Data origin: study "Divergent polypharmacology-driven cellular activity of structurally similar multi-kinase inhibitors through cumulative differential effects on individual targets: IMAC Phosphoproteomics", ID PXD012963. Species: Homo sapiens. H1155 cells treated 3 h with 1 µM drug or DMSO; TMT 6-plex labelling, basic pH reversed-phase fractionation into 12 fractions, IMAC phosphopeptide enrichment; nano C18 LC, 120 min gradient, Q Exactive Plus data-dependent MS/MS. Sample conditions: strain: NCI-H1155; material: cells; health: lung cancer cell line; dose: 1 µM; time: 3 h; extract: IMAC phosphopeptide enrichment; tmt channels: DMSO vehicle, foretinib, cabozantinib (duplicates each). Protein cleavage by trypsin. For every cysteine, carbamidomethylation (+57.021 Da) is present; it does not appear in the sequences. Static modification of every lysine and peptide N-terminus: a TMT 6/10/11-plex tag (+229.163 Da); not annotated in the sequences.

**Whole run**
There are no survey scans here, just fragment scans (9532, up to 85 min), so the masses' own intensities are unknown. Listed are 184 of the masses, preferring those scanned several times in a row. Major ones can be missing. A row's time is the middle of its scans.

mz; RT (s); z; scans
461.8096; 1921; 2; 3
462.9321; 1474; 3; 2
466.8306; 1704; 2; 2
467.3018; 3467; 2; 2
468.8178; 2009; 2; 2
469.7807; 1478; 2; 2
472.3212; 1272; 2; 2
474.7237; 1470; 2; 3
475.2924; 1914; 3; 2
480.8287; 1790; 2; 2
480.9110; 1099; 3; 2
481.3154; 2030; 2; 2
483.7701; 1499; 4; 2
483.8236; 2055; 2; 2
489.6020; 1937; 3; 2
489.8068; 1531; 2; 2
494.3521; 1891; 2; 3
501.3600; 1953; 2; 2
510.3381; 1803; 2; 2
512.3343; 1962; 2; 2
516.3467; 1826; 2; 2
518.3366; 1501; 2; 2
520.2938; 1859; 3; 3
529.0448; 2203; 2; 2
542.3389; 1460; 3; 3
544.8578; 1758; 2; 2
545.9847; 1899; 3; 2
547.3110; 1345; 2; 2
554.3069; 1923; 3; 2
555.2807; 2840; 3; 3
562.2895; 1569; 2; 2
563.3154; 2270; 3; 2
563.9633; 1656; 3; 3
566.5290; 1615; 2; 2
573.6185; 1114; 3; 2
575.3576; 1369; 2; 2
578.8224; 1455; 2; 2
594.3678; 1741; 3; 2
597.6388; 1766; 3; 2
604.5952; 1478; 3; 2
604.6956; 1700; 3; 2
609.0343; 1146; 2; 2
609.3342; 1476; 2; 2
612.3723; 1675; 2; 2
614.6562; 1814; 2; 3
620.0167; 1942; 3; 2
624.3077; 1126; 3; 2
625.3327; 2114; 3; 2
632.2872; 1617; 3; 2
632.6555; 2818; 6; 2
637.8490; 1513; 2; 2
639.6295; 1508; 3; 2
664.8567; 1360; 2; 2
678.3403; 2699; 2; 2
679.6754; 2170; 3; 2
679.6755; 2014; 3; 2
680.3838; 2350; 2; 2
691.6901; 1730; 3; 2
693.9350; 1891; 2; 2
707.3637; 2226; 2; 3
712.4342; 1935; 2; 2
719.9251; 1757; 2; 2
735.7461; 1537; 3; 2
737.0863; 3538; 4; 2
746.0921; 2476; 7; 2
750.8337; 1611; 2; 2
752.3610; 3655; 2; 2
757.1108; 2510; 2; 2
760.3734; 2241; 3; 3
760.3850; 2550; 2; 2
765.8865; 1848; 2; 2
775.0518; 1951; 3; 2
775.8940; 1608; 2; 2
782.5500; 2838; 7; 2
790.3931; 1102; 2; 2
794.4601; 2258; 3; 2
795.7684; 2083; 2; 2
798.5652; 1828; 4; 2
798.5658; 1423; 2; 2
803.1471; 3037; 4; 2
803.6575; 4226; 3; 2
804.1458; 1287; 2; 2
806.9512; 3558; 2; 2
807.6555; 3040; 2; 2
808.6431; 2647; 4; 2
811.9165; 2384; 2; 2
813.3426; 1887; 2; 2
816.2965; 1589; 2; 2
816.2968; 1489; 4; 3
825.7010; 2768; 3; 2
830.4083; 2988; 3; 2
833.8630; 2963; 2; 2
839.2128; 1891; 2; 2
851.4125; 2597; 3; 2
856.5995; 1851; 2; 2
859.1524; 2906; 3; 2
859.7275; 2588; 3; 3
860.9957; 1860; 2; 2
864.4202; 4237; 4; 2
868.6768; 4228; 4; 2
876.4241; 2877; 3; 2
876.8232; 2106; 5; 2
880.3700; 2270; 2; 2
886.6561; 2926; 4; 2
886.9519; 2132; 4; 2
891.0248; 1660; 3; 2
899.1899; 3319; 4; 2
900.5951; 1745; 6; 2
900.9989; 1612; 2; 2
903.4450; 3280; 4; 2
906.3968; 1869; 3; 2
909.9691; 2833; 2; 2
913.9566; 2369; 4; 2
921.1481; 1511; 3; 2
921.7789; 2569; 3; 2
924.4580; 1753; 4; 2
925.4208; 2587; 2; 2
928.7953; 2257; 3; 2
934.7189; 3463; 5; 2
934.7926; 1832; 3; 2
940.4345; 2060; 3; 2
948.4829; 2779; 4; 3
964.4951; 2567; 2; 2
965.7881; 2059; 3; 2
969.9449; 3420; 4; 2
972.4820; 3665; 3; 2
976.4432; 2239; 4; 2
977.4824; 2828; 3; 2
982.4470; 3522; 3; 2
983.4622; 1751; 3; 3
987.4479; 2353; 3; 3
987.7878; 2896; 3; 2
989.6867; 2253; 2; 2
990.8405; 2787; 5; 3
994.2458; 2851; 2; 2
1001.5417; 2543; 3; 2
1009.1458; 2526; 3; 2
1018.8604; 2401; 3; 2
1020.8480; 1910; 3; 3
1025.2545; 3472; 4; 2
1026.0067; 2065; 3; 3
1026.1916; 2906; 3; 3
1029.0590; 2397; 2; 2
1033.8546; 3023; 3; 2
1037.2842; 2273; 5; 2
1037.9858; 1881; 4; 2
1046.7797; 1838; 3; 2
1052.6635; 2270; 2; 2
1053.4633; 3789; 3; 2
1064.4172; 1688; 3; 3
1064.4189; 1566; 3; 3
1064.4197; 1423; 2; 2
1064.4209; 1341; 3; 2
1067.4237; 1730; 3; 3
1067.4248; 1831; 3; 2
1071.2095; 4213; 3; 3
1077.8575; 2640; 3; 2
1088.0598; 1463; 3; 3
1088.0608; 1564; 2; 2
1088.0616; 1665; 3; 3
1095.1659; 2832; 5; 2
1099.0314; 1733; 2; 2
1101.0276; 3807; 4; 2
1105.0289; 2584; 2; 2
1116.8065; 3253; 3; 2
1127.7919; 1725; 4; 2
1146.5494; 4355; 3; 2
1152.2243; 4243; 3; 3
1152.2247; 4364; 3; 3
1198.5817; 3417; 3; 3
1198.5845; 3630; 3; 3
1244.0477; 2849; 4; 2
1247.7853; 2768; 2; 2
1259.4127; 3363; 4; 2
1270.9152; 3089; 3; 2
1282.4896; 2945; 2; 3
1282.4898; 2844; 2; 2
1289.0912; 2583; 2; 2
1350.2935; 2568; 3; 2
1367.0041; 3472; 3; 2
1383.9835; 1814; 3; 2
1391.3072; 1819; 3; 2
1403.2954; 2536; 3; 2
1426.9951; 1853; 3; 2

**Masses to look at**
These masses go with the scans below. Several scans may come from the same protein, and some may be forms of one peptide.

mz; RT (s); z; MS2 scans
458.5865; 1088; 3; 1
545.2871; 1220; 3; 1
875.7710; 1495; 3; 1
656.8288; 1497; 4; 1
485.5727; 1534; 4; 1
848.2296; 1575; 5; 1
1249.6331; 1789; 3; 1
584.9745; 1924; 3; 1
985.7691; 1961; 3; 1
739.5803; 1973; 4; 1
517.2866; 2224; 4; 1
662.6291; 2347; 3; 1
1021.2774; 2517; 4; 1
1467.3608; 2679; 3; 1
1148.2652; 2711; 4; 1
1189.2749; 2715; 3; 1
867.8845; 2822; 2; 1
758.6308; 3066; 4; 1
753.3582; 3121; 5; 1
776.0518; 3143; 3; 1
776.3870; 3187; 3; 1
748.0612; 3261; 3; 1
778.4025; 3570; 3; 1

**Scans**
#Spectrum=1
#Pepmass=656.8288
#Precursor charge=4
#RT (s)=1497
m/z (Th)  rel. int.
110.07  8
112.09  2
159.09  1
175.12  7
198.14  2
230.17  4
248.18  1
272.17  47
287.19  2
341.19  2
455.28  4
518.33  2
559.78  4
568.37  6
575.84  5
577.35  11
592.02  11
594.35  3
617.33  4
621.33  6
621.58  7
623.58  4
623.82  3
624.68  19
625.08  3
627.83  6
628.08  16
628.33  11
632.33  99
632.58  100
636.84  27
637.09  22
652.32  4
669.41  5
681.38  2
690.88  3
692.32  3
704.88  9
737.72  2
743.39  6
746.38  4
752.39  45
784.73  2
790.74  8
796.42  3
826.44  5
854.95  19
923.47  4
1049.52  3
Peak identities: y(1) = 175.12 | y(2) = 272.17 | y(5) = 692.32 | b(1) = 287.19 | b(3) = 455.28 | b(4) = 568.37 | b(5) = 669.41 | b(8)++ = 518.33 | b(9)++ = 575.84 | b(11)++ = 704.88 | b(13)++ = 826.44 | b(14)++ = 854.95 | b(15)++ = 923.47 | y(3)-H3PO4 = 341.19 | y(5)-H3PO4 = 594.35 | y(6)-H3PO4 = 681.38 | y(10)-H3PO4++ = 559.78 | p-H3PO4++++ = 632.33 | p-H2O++++ = 652.32 | imm(H) = 110.07 | imm(R-NH3) = 112.09 | imm(W) = 159.09 | intact tag = 230.17 | p-H3PO4++++ 13C = 632.58
Leading candidate: GPALTPIRDEEWGGHSPRS[+79.9663]PR 98%

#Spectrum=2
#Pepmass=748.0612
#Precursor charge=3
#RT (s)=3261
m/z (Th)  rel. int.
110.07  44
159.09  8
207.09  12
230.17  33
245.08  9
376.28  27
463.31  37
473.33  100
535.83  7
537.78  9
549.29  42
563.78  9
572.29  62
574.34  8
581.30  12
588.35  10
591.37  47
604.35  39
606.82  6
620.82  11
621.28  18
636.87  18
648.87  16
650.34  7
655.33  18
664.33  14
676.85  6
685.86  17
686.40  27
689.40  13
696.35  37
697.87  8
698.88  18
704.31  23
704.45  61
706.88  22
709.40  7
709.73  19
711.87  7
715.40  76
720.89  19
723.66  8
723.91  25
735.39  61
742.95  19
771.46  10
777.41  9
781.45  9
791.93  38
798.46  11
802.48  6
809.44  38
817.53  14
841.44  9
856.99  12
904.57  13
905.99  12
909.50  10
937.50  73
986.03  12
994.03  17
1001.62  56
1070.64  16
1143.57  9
Peak identities: y(1) = 376.28 | y(2) = 463.31 | y(3) = 591.37 | y(4) = 704.45 | y(5) = 817.53 | y(6) = 904.57 | y(7) = 1001.62 | b(3) = 549.29 | b(4) = 696.35 | b(5) = 809.44 | b(6) = 937.50 | b(7)++ = 537.78 | b(8)++ = 621.28 | y(3)-NH3 = 574.34 | y(8)-H3PO4 = 1070.64 | y(8)-H3PO4++ = 535.83 | y(9)-H3PO4++ = 604.35 | y(12)-H3PO4++ = 798.46 | b(8)-H3PO4 = 1143.57 | b(8)-H3PO4++ = 572.29 | b(9)-H3PO4++ = 620.82 | b(10)-H3PO4++ = 664.33 | b(10)-H2O++ = 704.31 | b(12)-H3PO4++ = 777.41 | b(13)-H3PO4++ = 841.44 | a(5) = 781.45 | a(6) = 909.50 | p-H3PO4+++ = 715.40 | imm(H) = 110.07 | intact tag = 230.17
Leading candidate: FGDFLQHS[+79.9663]PSILQSK 99%

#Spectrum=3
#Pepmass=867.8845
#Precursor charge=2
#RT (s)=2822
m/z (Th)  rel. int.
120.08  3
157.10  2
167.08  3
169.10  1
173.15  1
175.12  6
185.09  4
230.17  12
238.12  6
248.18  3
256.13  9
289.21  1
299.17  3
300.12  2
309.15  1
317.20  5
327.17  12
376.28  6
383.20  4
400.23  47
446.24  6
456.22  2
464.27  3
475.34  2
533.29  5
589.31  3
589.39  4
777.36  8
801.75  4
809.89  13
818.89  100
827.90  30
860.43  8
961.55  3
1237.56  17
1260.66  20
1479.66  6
Peak identities: y(1) = 175.12 | y(4) = 400.23 | y(8) = 860.43 | b(1) = 317.20 | b(2) = 464.27 | y(4)-NH3 = 383.20 | b(3)-H3PO4 = 533.29 | b(5)-H3PO4 = 777.36 | b(9)-H3PO4 = 1237.56 | a(1) = 289.21 | p-H3PO4++ = 818.89 | int(PA) = 169.10 | imm(F) = 120.08 | intact tag = 230.17
Leading candidate: SFS[+79.9663]EDTLMDGPAR 99%

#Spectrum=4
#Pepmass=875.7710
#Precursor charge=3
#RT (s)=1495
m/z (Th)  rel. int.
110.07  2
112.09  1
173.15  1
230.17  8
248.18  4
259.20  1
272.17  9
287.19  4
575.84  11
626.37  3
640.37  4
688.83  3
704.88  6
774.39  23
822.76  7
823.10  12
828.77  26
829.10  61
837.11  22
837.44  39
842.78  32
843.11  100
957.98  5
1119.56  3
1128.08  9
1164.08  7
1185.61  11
Peak identities: y(2) = 272.17 | b(1) = 287.19 | b(9)++ = 575.84 | b(10)++ = 640.37 | b(11)++ = 704.88 | y(12)-H3PO4++ = 688.83 | b(16)-H2O++ = 957.98 | b(19)-H3PO4++ = 1128.08 | a(1) = 259.20 | p-H3PO4+++ = 842.78 | imm(H) = 110.07 | imm(R-NH3) = 112.09 | intact tag = 230.17 | p-H3PO4+++ 13C = 843.11
Leading candidate: GPALTPIRDEEWGGHSPRS[+79.9663]PR as its M+1 isotope 50% / GPALTPIRDEEWGGHS[+79.9663]PRSPR as its M+1 isotope 40%
The peaks do not settle the modification site.

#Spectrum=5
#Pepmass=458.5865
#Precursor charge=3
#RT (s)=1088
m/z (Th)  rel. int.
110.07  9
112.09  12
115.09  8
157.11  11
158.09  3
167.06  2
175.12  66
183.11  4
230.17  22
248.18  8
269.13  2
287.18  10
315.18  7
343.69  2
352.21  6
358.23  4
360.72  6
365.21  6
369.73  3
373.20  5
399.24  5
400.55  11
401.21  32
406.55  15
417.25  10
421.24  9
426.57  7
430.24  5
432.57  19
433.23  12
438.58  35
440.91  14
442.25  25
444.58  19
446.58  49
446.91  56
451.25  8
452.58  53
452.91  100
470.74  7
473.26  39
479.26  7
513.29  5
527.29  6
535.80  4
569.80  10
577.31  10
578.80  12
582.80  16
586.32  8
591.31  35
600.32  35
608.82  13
Peak identities: y(1) = 175.12 | y(3) = 417.25 | y(4)++ = 287.18 | y(6)++ = 373.20 | y(7)++ = 451.25 | b(2) = 358.23 | b(3) = 473.26 | b(4)++ = 315.18 | b(5)++ = 343.69 | b(6)++ = 401.21 | b(7)++ = 479.26 | b(8)++ = 535.80 | b(9)++ = 600.32 | y(1)-H2O = 157.11 | y(1)-NH3 = 158.09 | y(3)-H2O = 399.24 | y(7)-H2O++ = 442.25 | b(7)-NH3++ = 470.74 | b(8)-NH3++ = 527.29 | p-H2O+++ = 452.58 | p-NH3+++ = 452.91 | imm(R-NH3) = 112.09 | intact tag = 230.17
Leading candidate: AGDRGDRLER 99%

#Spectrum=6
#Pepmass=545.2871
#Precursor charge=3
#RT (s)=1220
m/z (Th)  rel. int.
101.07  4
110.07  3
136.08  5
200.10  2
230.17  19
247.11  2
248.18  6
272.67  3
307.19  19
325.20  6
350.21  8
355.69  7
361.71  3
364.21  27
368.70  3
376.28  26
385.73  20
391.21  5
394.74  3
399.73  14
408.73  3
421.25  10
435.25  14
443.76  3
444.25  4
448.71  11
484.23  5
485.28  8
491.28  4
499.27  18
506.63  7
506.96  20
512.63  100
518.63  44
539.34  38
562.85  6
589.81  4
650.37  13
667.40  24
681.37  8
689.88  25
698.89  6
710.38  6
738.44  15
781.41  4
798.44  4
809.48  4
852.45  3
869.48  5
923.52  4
Peak identities: y(1) = 376.28 | y(2) = 539.34 | y(3) = 667.40 | y(4) = 738.44 | y(5) = 809.48 | y(6) = 923.52 | b(3)++ = 272.67 | b(6)++ = 448.71 | b(7)++ = 484.23 | y(3)-NH3 = 650.37 | b(4)-H3PO4++ = 307.19 | b(5)-H3PO4++ = 364.21 | b(6)-H3PO4 = 798.44 | b(6)-H3PO4++ = 399.73 | b(7)-H3PO4 = 869.48 | b(7)-H3PO4++ = 435.25 | b(8)-H3PO4++ = 499.27 | p-H3PO4+++ = 512.63 | int(AQ) = 200.10 | imm(Q) = 101.07 | imm(Y) = 136.08 | intact tag = 230.17
Leading candidate: RTGS[+79.9663]NAAQYK 95%

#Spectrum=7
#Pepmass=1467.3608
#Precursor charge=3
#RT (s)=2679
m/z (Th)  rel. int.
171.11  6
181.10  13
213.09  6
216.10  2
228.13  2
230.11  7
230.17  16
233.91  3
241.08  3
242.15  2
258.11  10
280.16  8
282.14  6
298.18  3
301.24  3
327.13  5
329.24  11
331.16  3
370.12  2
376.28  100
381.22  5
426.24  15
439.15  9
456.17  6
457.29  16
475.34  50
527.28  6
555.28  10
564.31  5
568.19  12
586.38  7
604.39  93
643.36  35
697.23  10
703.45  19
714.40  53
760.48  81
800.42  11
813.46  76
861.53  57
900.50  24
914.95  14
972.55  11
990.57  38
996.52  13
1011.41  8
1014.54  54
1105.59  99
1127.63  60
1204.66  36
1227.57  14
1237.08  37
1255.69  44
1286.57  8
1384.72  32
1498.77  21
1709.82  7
Peak identities: y(1) = 376.28 | y(2) = 475.34 | y(3) = 604.39 | y(4) = 703.45 | y(5) = 760.48 | y(6) = 861.53 | y(7) = 990.57 | y(8) = 1105.59 | y(9) = 1204.66 | b(1) = 329.24 | b(2) = 457.29 | b(4) = 643.36 | b(5) = 714.40 | b(6) = 813.46 | b(7) = 900.50 | b(8) = 1014.54 | b(9) = 1127.63 | b(10) = 1255.69 | b(11) = 1384.72 | b(12) = 1498.77 | y(3)-H2O = 586.38 | y(7)-H2O = 972.55 | y(20)-H3PO4++ = 1237.08 | b(8)-H2O = 996.52 | a(1) = 301.24 | int(AV) = 171.11 | int(NT) = 216.10 | int(NI) = 228.13 | int(TQ) = 230.11 | int(IQ) = 242.15 | int(QE) = 258.11 | int(PTV-H2O) = 280.16 | int(PTV) = 298.18 | int(TQT) = 331.16 | int(PTVQ) = 426.24 | int(PTVQE) = 555.28 | intact tag = 230.17
Leading candidate: VQGEAVSNIQENTQTPTVQEES[+79.9663]EEEEVDETGVEVK as its M+1 isotope 70% / VQGEAVSNIQENTQTPT[+79.9663]VQEESEEEEVDETGVEVK as its M+1 isotope 25%
The peaks do not settle the modification site.

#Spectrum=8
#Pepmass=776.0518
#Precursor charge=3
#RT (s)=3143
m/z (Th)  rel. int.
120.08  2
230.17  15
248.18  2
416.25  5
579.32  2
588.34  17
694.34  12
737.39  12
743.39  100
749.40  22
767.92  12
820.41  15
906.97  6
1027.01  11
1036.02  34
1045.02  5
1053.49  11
Peak identities: b(1) = 416.25 | b(2) = 579.32 | b(3) = 694.34 | b(6) = 1053.49 | b(9)++ = 820.41 | y(7)-H3PO4++ = 588.34 | y(10)-H3PO4++ = 767.92 | y(12)-H3PO4++ = 906.97 | p-H3PO4+++ = 743.39 | intact tag = 230.17
Leading candidate: WYDLMDNKDKGS[+79.9663]S 60% / WYDLMDNKDKGSS[+79.9663] 30%
The peaks do not settle the modification site.

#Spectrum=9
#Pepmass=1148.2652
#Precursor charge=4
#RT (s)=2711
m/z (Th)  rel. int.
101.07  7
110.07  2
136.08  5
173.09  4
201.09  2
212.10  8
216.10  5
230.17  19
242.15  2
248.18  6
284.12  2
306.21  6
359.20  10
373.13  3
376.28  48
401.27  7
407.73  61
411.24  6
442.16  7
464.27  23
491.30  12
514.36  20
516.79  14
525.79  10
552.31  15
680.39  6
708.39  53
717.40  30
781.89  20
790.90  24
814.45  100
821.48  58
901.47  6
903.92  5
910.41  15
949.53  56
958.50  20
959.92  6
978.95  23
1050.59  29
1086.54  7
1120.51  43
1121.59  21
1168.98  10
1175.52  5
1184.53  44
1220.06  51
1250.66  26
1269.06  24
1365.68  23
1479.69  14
Peak identities: y(1) = 376.28 | y(2) = 491.30 | y(4) = 717.40 | y(4)++ = 359.20 | y(5) = 814.45 | y(5)++ = 407.73 | y(7) = 958.50 | b(2) = 464.27 | b(4) = 708.39 | b(5) = 821.48 | b(6) = 949.53 | b(7) = 1050.59 | b(9) = 1250.66 | b(10) = 1365.68 | y(16)-H3PO4++ = 978.95 | y(19)-H3PO4++ = 1120.51 | y(21)-H3PO4++ = 1184.53 | y(22)-H3PO4++ = 1220.06 | a(4) = 680.39 | int(TA) = 173.09 | int(AE) = 201.09 | int(NT) = 216.10 | int(LQ) = 242.15 | int(PAD) = 284.12 | int(QDE) = 373.13 | imm(Q) = 101.07 | imm(H) = 110.07 | intact tag = 230.17
Leading candidate: FSPFLQTAEDNTQDEVAGAPADHHGPS[+79.9663]DEEQGSPPEDK as its M+2 isotope 40% / FSPFLQTAEDN[+0.9840]TQDEVAGAPADHHGPS[+79.9663]DEEQGSPPEDK as its M+1 isotope 25% / FSPFLQTAEDNTQ[+0.9840]DEVAGAPADHHGPS[+79.9663]DEEQGSPPEDK as its M+1 isotope 20%
The 1 Da shift has two readings: isotope or deamidation.

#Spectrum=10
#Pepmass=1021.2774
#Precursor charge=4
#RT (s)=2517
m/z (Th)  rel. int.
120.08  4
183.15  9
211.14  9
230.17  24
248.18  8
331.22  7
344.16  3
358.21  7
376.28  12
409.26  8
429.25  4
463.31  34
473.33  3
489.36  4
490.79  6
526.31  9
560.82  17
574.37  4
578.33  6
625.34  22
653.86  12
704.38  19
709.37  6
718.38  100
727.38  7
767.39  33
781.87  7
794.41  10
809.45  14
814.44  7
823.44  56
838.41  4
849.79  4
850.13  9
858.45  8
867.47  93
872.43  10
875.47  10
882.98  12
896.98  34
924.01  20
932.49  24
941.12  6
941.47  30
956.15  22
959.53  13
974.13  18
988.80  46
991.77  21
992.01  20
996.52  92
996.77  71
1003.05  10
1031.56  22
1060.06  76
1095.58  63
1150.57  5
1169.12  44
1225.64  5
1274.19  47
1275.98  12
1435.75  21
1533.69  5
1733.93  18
Peak identities: y(1) = 376.28 | y(2) = 463.31 | y(3) = 578.33 | y(5) = 794.41 | y(11) = 1733.93 | y(11)++ = 867.47 | y(12)++ = 924.01 | y(13)++ = 959.53 | y(14)++ = 1003.05 | y(15)++ = 1031.56 | y(16)++ = 1060.06 | y(17)++ = 1095.58 | y(18)++ = 1169.12 | y(20)++ = 1274.19 | y(20)+++ = 849.79 | b(1) = 331.22 | b(3)++ = 409.26 | b(4)++ = 490.79 | b(5)++ = 526.31 | b(11)++ = 872.43 | b(6)-H3PO4++ = 560.82 | b(7)-H3PO4++ = 625.34 | b(8)-H3PO4++ = 653.86 | b(9)-H3PO4 = 1435.75 | b(9)-H3PO4++ = 718.38 | b(11)-H3PO4++ = 823.44 | b(12)-H3PO4++ = 896.98 | b(13)-H3PO4++ = 932.49 | int(PL-CO) = 183.15 | int(PL) = 211.14 | int(PLF) = 358.21 | int(PLFA) = 429.25 | imm(F) = 120.08 | intact tag = 230.17 | y(20)+++ 13C = 850.13
Leading candidate: TKEYAS[+79.9663]EGEPLFAGGSAIPKEENLSEDSK as its M+2 isotope 99%

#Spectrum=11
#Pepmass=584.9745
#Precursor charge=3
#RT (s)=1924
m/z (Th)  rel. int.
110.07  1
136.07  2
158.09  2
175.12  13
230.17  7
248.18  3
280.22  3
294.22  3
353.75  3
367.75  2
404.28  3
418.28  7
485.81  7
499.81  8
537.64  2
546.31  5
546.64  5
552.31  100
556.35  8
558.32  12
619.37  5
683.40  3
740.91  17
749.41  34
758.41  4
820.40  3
Peak identities: y(1) = 175.12 | b(1)++ = 294.22 | b(2)++ = 367.75 | b(3)++ = 418.28 | b(4)++ = 499.81 | b(5)++ = 556.35 | y(1)-NH3 = 158.09 | y(7)-H3PO4 = 820.40 | b(7)-H3PO4++ = 619.37 | b(8)-H3PO4++ = 683.40 | b(9)-H3PO4++ = 740.91 | p-H3PO4+++ = 552.31 | intact tag = 230.17
Leading candidate: KFTYLGS[+79.9663]QDR 99%

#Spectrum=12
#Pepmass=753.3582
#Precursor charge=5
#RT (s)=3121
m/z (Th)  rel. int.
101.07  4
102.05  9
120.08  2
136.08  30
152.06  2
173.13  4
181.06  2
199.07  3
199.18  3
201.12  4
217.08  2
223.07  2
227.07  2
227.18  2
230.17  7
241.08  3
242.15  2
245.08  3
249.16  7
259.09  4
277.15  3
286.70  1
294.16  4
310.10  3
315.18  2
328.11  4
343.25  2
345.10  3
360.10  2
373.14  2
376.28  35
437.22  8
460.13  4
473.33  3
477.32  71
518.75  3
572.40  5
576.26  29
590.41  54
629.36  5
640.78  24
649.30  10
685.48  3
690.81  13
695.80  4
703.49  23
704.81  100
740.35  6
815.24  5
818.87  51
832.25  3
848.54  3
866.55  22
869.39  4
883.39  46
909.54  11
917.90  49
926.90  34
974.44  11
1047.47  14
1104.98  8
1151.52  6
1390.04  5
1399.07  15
Peak identities: y(1) = 376.28 | y(2) = 477.32 | y(3) = 590.41 | y(4) = 703.49 | y(5) = 866.55 | b(3) = 629.36 | b(3)++ = 315.18 | b(5)++ = 437.22 | b(6)++ = 518.75 | b(7) = 1151.52 | b(7)++ = 576.26 | b(8)++ = 640.78 | b(9)++ = 704.81 | b(11)++ = 818.87 | b(12)++ = 883.39 | b(13)++ = 926.90 | b(15)++ = 1047.47 | b(16)++ = 1104.98 | b(21)++ = 1399.07 | y(3)-H2O = 572.40 | y(3)-H2O++ = 286.70 | y(4)-H2O = 685.48 | y(4)-H2O++ = 343.25 | y(5)-H2O = 848.54 | b(9)-H2O++ = 695.80 | b(13)-H2O++ = 917.90 | b(14)-H2O++ = 974.44 | int(SL-CO) = 173.13 | int(ES-H2O) = 199.07 | int(IL-CO) = 199.18 | int(SL) = 201.12 | int(ES) = 217.08 | int(DE-H2O) = 227.07 | int(IL) = 227.18 | int(EE-H2O) = 241.08 | int(LQ) = 242.15 | int(DE) = 245.08 | int(YI-CO) = 249.16 | int(EE) = 259.09 | int(YI) = 277.15 | int(DDN) = 345.10 | int(DED) = 360.10 | int(QDE) = 373.14 | int(DDND) = 460.13 | imm(Q) = 101.07 | imm(E) = 102.05 | imm(Y) = 136.08 | intact tag = 230.17
Leading candidate: RQDEDYDEQVEESLQDEDDNDVYILTK as its M+1 isotope 99%

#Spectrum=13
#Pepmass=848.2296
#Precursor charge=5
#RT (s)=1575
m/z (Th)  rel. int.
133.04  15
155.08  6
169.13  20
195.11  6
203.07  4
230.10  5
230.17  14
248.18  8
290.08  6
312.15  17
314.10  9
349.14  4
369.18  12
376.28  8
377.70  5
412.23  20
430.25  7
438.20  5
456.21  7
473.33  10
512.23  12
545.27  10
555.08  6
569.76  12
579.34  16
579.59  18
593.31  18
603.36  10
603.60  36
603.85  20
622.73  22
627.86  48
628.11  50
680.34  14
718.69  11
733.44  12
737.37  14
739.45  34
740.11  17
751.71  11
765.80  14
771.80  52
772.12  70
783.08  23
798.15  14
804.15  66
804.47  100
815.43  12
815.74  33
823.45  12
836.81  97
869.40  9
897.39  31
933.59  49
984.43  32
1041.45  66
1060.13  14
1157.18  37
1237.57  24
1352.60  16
Peak identities: y(1) = 376.28 | y(10)++ = 933.59 | y(10)+++ = 622.73 | y(16)+++ = 836.81 | b(2) = 430.25 | b(3) = 593.31 | b(4) = 680.34 | b(5) = 737.37 | b(6) = 897.39 | b(7) = 984.43 | b(8) = 1041.45 | b(10) = 1237.57 | b(11) = 1352.60 | a(6) = 869.40 | int(GP) = 155.08 | int(PP) = 195.11 | int(DS) = 203.07 | int(EC) = 290.08 | int(PVD) = 312.15 | int(GPVD) = 369.18 | imm(C(cam)) = 133.04 | intact tag = 230.17
Leading candidate: EAYSGCSGPVDSECPPPPSS[+79.9663]PVHKAELEKK as its M+1 isotope 75% / EAYSGCSGPVDSECPPPPS[+79.9663]SPVHKAELEKK as its M+1 isotope 20%
The peaks do not settle the modification site.

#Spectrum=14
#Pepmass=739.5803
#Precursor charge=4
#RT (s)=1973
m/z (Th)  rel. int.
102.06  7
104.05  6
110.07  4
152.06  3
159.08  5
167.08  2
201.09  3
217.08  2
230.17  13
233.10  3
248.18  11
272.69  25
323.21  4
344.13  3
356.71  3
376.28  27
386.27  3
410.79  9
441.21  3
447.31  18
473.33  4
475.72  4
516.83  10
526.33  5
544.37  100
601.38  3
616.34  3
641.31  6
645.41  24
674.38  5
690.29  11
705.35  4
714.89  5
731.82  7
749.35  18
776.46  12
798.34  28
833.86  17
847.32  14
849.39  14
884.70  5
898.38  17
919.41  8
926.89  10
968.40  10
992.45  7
Peak identities: y(1) = 376.28 | y(2) = 447.31 | y(3) = 544.37 | y(3)++ = 272.69 | y(4) = 645.41 | y(4)++ = 323.21 | y(5) = 776.46 | b(1) = 386.27 | b(5)++ = 441.21 | b(12)++ = 847.32 | b(3)-H3PO4 = 526.33 | b(4)-H3PO4++ = 356.71 | b(6)-H3PO4++ = 475.72 | b(12)-H3PO4++ = 798.34 | b(13)-H3PO4++ = 833.86 | b(14)-H3PO4++ = 898.38 | b(15)-H3PO4++ = 926.89 | int(AE) = 201.09 | int(TD) = 217.08 | int(MT) = 233.10 | imm(E) = 102.06 | imm(M) = 104.05 | intact tag = 230.17
Leading candidate: RAS[+79.9663]WAS[+79.9663]ENGETDAEGTQMTPAK 98%

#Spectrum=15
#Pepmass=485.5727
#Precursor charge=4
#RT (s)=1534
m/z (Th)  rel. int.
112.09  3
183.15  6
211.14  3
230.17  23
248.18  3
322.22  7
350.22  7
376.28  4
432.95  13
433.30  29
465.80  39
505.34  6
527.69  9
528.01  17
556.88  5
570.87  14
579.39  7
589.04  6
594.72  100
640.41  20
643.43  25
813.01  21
Peak identities: y(1) = 376.28 | y(2) = 433.30 | y(4) = 643.43 | y(4)++ = 322.22 | y(7)++ = 505.34 | y(10)+++ = 527.69 | b(4)++ = 465.80 | b(6)++ = 570.87 | b(7)+++ = 432.95 | b(7)-NH3++ = 640.41 | int(PL-CO) = 183.15 | int(PL) = 211.14 | imm(R-NH3) = 112.09 | intact tag = 230.17
Leading candidate: EITKPLRPLGK 99%

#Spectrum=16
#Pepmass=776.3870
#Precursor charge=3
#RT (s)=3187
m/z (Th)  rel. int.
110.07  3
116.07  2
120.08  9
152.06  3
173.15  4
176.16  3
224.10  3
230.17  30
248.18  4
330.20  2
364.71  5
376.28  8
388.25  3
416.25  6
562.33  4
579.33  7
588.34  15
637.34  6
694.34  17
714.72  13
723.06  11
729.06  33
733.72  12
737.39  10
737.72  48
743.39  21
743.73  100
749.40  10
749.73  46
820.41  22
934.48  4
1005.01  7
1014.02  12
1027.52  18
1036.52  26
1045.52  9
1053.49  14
Peak identities: b(1) = 416.25 | b(3) = 694.34 | b(6) = 1053.49 | b(9)++ = 820.41 | y(7)-H3PO4++ = 588.34 | a(1) = 388.25 | p-H3PO4+++ = 743.39 | intact tag = 230.17 | p-H3PO4+++ 13C = 743.73
Leading candidate: WYDLMDNKDKGS[+79.9663]S as its M+1 isotope 45% / WYDLMDNKDKGSS[+79.9663] as its M+1 isotope 15% / another sequence or form 40%
The peaks do not settle the modification site.

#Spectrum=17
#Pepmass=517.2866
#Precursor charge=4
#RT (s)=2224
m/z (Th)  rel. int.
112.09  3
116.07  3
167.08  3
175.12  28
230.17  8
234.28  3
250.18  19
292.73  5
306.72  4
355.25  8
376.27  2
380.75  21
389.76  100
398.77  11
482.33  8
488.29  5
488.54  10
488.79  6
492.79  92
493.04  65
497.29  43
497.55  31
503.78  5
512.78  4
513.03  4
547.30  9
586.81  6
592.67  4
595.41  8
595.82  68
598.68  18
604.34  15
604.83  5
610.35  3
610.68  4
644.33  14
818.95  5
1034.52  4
Peak identities: y(1) = 175.12 | y(4)++ = 380.75 | y(6)++ = 503.78 | y(7)++ = 547.30 | y(8)++ = 595.82 | b(2)++ = 250.18 | b(3)++ = 306.72 | b(4)++ = 355.25 | y(8)-H2O++ = 586.81 | b(2)-NH3 = 482.33 | b(3)-NH3 = 595.41 | b(5)-H3PO4++ = 389.76 | b(9)-H3PO4++ = 604.83 | p-H3PO4++++ = 492.79 | p-H2O++++ = 512.78 | p-NH3++++ = 513.03 | imm(R-NH3) = 112.09 | intact tag = 230.17 | p-H3PO4++++ 13C = 493.04
Leading candidate: LRLPS[+79.9663]PSMDKIDR 98%

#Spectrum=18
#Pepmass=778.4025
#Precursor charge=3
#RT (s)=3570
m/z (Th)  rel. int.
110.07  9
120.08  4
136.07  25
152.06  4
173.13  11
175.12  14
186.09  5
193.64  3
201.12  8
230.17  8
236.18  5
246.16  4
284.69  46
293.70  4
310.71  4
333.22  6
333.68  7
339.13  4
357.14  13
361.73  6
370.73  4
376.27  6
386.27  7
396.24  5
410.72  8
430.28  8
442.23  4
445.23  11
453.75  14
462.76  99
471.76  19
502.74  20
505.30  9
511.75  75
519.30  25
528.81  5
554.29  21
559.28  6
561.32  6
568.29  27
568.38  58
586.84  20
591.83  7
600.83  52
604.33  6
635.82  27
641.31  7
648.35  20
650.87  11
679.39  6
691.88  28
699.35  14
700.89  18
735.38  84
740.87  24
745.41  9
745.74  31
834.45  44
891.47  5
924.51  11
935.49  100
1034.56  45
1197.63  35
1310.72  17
Peak identities: y(1) = 175.12 | y(2) = 246.16 | y(4) = 430.28 | y(5) = 561.32 | y(6) = 648.35 | y(7) = 735.38 | y(8) = 834.45 | y(9) = 935.49 | y(10) = 1034.56 | y(11) = 1197.63 | y(12) = 1310.72 | b(1) = 386.27 | b(1)++ = 193.64 | b(3)++ = 333.68 | b(5)++ = 410.72 | b(7)++ = 511.75 | b(8)++ = 568.29 | b(10)++ = 699.35 | b(3)-H3PO4 = 568.38 | b(3)-H3PO4++ = 284.69 | b(4)-H3PO4++ = 333.22 | b(5)-H3PO4++ = 361.73 | b(6)-H2O++ = 445.23 | b(7)-H3PO4 = 924.51 | b(7)-H3PO4++ = 462.76 | b(7)-H2O++ = 502.74 | b(8)-H3PO4++ = 519.30 | b(8)-H2O++ = 559.28 | b(9)-H3PO4++ = 600.83 | b(9)-NH3++ = 641.31 | b(11)-H3PO4++ = 700.89 | b(11)-H2O++ = 740.87 | p-H3PO4+++ = 745.41 | int(VT-CO) = 173.13 | int(VT) = 201.12 | int(PGSD) = 357.14 | imm(Y) = 136.07 | intact tag = 230.17 | p-H3PO4+++ 13C = 745.74
Leading candidate: RLS[+79.9663]PGSDIYVTVSSMALAR as its M+1 isotope 99%

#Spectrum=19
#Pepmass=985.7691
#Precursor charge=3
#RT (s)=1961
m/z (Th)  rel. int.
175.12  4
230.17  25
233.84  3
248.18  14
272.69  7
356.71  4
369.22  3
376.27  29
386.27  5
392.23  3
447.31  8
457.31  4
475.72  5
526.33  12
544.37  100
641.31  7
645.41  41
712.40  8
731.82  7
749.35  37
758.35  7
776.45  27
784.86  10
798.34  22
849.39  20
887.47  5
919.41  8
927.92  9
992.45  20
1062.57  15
The same neutral mass as scan 14, in a different charge state and at about the same time. Shared peaks include that scan's b(1), y(1), y(2), y(3), y(3)++, y(4) and y(5).
Peak identities: y(1) = 376.27 | y(2) = 447.31 | y(3) = 544.37 | y(3)++ = 272.69 | y(4) = 645.41 | y(5) = 776.45 | y(8) = 1062.57 | b(1) = 386.27 | b(2) = 457.31 | b(3)-H3PO4 = 526.33 | b(4)-H3PO4 = 712.40 | b(4)-H3PO4++ = 356.71 | b(5)-H3PO4++ = 392.23 | b(6)-H3PO4++ = 475.72 | b(12)-H3PO4++ = 798.34 | intact tag = 230.17
Leading candidate: RAS[+79.9663]WAS[+79.9663]ENGETDAEGTQMTPAK 90% / RAS[+79.9663]WASENGET[+79.9663]DAEGTQMTPAK 5%
The peaks do not settle the modification site.

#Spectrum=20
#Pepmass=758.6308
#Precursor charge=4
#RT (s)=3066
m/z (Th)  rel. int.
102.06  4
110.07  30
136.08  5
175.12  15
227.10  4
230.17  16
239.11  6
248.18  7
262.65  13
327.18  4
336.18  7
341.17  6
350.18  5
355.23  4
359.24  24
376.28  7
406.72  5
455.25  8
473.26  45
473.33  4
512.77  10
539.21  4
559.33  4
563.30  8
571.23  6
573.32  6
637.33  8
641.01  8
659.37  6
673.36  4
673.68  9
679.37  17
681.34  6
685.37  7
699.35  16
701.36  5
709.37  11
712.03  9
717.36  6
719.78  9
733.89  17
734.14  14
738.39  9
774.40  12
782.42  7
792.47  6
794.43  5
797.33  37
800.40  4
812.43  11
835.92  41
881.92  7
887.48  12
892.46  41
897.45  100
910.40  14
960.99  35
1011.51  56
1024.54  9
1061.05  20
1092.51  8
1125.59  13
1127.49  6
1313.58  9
Peak identities: y(1) = 175.12 | y(3) = 359.24 | y(5) = 637.33 | y(6) = 800.40 | y(7) = 897.45 | y(10) = 1313.58 | y(11)++ = 835.92 | y(12)++ = 892.46 | y(13)++ = 960.99 | y(14)++ = 1011.51 | y(15)++ = 1061.05 | b(3) = 571.23 | b(5) = 797.33 | b(11)+++ = 573.32 | b(13)+++ = 673.68 | b(14)+++ = 712.03 | b(3)-H3PO4 = 473.26 | b(5)-H3PO4 = 699.35 | b(6)-H3PO4 = 812.43 | b(8)-H2O = 1092.51 | p-H3PO4++++ = 733.89 | int(PE) = 227.10 | int(TH) = 239.11 | int(DPYY) = 539.21 | int(KWD) = 659.37 | int(KWDD) = 774.40 | imm(E) = 102.06 | imm(H) = 110.07 | imm(Y) = 136.08 | intact tag = 230.17 | p-H3PO4++++ 13C = 734.14
Leading candidate: SSS[+79.9663]PELVTHLKWDDPYYDIAR as its M+1 isotope 60% / SS[+79.9663]SPELVTHLKWDDPYYDIAR as its M+1 isotope 25% / S[+79.9663]SSPELVTHLKWDDPYYDIAR as its M+1 isotope 10%
The peaks do not settle the modification site.

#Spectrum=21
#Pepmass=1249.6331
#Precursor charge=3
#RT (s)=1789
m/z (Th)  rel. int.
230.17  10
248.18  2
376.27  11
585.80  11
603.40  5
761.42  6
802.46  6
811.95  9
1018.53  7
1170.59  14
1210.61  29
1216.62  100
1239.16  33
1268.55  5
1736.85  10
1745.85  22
Peak identities: y(1) = 376.27 | y(3) = 603.40 | y(9)++ = 761.42 | y(10)++ = 811.95 | y(14)++ = 1018.53 | y(19)++ = 1239.16 | b(5) = 802.46 | b(9)-H3PO4 = 1170.59 | b(9)-H3PO4++ = 585.80 | intact tag = 230.17
Leading candidate: LSSERPS[+79.9663]SDGEGVVENGITTCNGKEQVK as its M+2 isotope 60% / LSSERPSS[+79.9663]DGEGVVENGITTCNGKEQVK as its M+2 isotope 15% / another sequence or form 25%
The peaks do not settle the modification site.

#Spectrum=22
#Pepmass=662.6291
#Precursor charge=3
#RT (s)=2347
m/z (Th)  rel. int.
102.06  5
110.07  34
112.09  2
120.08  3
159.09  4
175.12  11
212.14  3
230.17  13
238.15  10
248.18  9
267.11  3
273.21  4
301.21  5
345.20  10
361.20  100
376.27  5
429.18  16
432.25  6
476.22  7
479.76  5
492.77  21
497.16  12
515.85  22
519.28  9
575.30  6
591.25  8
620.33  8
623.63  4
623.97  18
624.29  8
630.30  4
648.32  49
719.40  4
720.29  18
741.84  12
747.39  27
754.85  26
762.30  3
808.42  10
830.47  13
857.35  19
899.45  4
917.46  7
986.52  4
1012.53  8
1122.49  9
Peak identities: y(1) = 175.12 | y(2) = 361.20 | y(3) = 476.22 | y(4) = 591.25 | y(5) = 720.29 | y(6) = 857.35 | y(6)++ = 429.18 | b(1) = 301.21 | b(2) = 432.25 | b(3) = 519.28 | b(4) = 648.32 | b(5) = 747.39 | b(7)-H3PO4 = 917.46 | b(9)-H2O++ = 624.29 | a(1) = 273.21 | a(4) = 620.33 | int(HE) = 267.11 | int(EVTS[+79.9663]) = 497.16 | imm(E) = 102.06 | imm(H) = 110.07 | imm(R-NH3) = 112.09 | imm(W) = 159.09 | intact tag = 230.17
Leading candidate: AMSEVTS[+79.9663]LHEDDWR as its M+1 isotope 80% / AMSEVT[+79.9663]SLHEDDWR as its M+1 isotope 20%
The peaks do not settle the modification site.

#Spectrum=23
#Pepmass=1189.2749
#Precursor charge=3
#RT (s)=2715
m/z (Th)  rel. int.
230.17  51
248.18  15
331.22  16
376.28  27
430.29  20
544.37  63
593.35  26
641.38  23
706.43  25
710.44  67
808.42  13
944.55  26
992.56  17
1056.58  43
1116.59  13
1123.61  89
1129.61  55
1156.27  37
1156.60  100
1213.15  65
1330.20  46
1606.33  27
Peak identities: y(1) = 376.28 | y(3) = 544.37 | y(5) = 808.42 | b(1) = 331.22 | b(2) = 430.29 | b(3) = 593.35 | b(4) = 706.43 | b(7) = 992.56 | b(16)++ = 1056.58 | y(5)-H3PO4 = 710.44 | y(7)-H3PO4 = 944.55 | b(19)-H3PO4++ = 1213.15 | b(21)-H3PO4++ = 1330.20 | intact tag = 230.17
Leading candidate: TVYLQSALSSSTSAEKFPS[+79.9663]PHPS[+79.9663]PAK as its M+1 isotope 80% / another sequence or form 20%

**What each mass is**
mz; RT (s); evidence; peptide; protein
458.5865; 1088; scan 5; AGDRGDRLER; EIF4G1
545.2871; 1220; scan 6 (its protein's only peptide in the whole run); RTGS[+79.9663]NAAQYK; AFAP1 (rests on one peptide)
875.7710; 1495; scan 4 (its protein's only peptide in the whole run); GPALTPIRDEEWGGHSPRS[+79.9663]PR as its M+1 isotope (site uncertain); LSR (rests on one peptide)
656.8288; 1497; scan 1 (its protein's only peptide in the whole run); GPALTPIRDEEWGGHSPRS[+79.9663]PR; LSR (rests on one peptide)
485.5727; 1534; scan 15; EITKPLRPLGK; EIF4G1
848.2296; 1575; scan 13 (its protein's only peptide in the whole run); EAYSGCSGPVDSECPPPPSS[+79.9663]PVHKAELEKK as its M+1 isotope (site uncertain); AFAP1 (rests on one peptide)
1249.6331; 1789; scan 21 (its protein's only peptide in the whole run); LSSERPS[+79.9663]SDGEGVVENGITTCNGKEQVK as its M+2 isotope (uncertain); AFAP1, if the peptide is right (rests on one peptide)
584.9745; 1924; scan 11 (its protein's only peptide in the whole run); KFTYLGS[+79.9663]QDR; ZC3HAV1 (rests on one peptide)
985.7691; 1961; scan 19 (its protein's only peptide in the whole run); RAS[+79.9663]WAS[+79.9663]ENGETDAEGTQMTPAK (site uncertain); GTF3C1 (rests on one peptide)
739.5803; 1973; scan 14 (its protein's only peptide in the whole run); RAS[+79.9663]WAS[+79.9663]ENGETDAEGTQMTPAK; GTF3C1 (rests on one peptide)
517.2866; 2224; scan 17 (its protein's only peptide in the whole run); LRLPS[+79.9663]PSMDKIDR; TRIM36 (rests on one peptide)
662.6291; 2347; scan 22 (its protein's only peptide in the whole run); AMSEVTS[+79.9663]LHEDDWR as its M+1 isotope (site uncertain); LSR (rests on one peptide)
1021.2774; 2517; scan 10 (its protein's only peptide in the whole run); TKEYAS[+79.9663]EGEPLFAGGSAIPKEENLSEDSK as its M+2 isotope; SCML2 (rests on one peptide)
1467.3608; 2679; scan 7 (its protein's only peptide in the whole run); VQGEAVSNIQENTQTPTVQEES[+79.9663]EEEEVDETGVEVK as its M+1 isotope (site uncertain); NACA (rests on one peptide)
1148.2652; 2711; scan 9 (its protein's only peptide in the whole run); FSPFLQTAEDNTQDEVAGAPADHHGPS[+79.9663]DEEQGSPPEDK as its M+2 isotope (uncertain); RREB1 (rests on one peptide)
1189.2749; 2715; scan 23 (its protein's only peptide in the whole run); TVYLQSALSSSTSAEKFPS[+79.9663]PHPS[+79.9663]PAK as its M+1 isotope (uncertain); EI24, if the peptide is right (rests on one peptide)
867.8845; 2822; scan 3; SFS[+79.9663]EDTLMDGPAR; SH2D3A
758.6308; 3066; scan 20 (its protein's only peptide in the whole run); SSS[+79.9663]PELVTHLKWDDPYYDIAR as its M+1 isotope (site uncertain); ARHGAP1 (rests on one peptide)
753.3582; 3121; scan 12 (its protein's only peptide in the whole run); RQDEDYDEQVEESLQDEDDNDVYILTK as its M+1 isotope; IPO5 (rests on one peptide)
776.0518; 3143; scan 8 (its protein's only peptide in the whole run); WYDLMDNKDKGS[+79.9663]S (site uncertain); ESYT1 (rests on one peptide)
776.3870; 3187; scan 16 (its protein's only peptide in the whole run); WYDLMDNKDKGS[+79.9663]S as its M+1 isotope (only a guess); ESYT1, if the peptide is right (rests on one peptide)
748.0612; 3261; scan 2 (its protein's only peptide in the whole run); FGDFLQHS[+79.9663]PSILQSK; KIF20B (rests on one peptide)
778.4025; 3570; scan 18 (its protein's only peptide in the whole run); RLS[+79.9663]PGSDIYVTVSSMALAR as its M+1 isotope; SIPA1L1 (rests on one peptide)

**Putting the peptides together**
- Scans 1, 4 and 22: 2 peptides of Lipolysis-stimulated lipoprotein receptor (LSR, Q86X29). These scans cover residues 430-443 and 449-469 of its 649 residues.
- Scans 5 and 15: 2 peptides of Eukaryotic translation initiation factor 4 gamma 1 (EIF4G1, Q04637). These scans cover residues 1154-1163 and 1361-1371 of its 1599 residues.
- Scans 6 and 13: 2 peptides of Actin filament-associated protein 1 (AFAP1, Q8N556). These scans cover residues 246-275 and 545-554 of its 730 residues. Scan 21 may belong here too.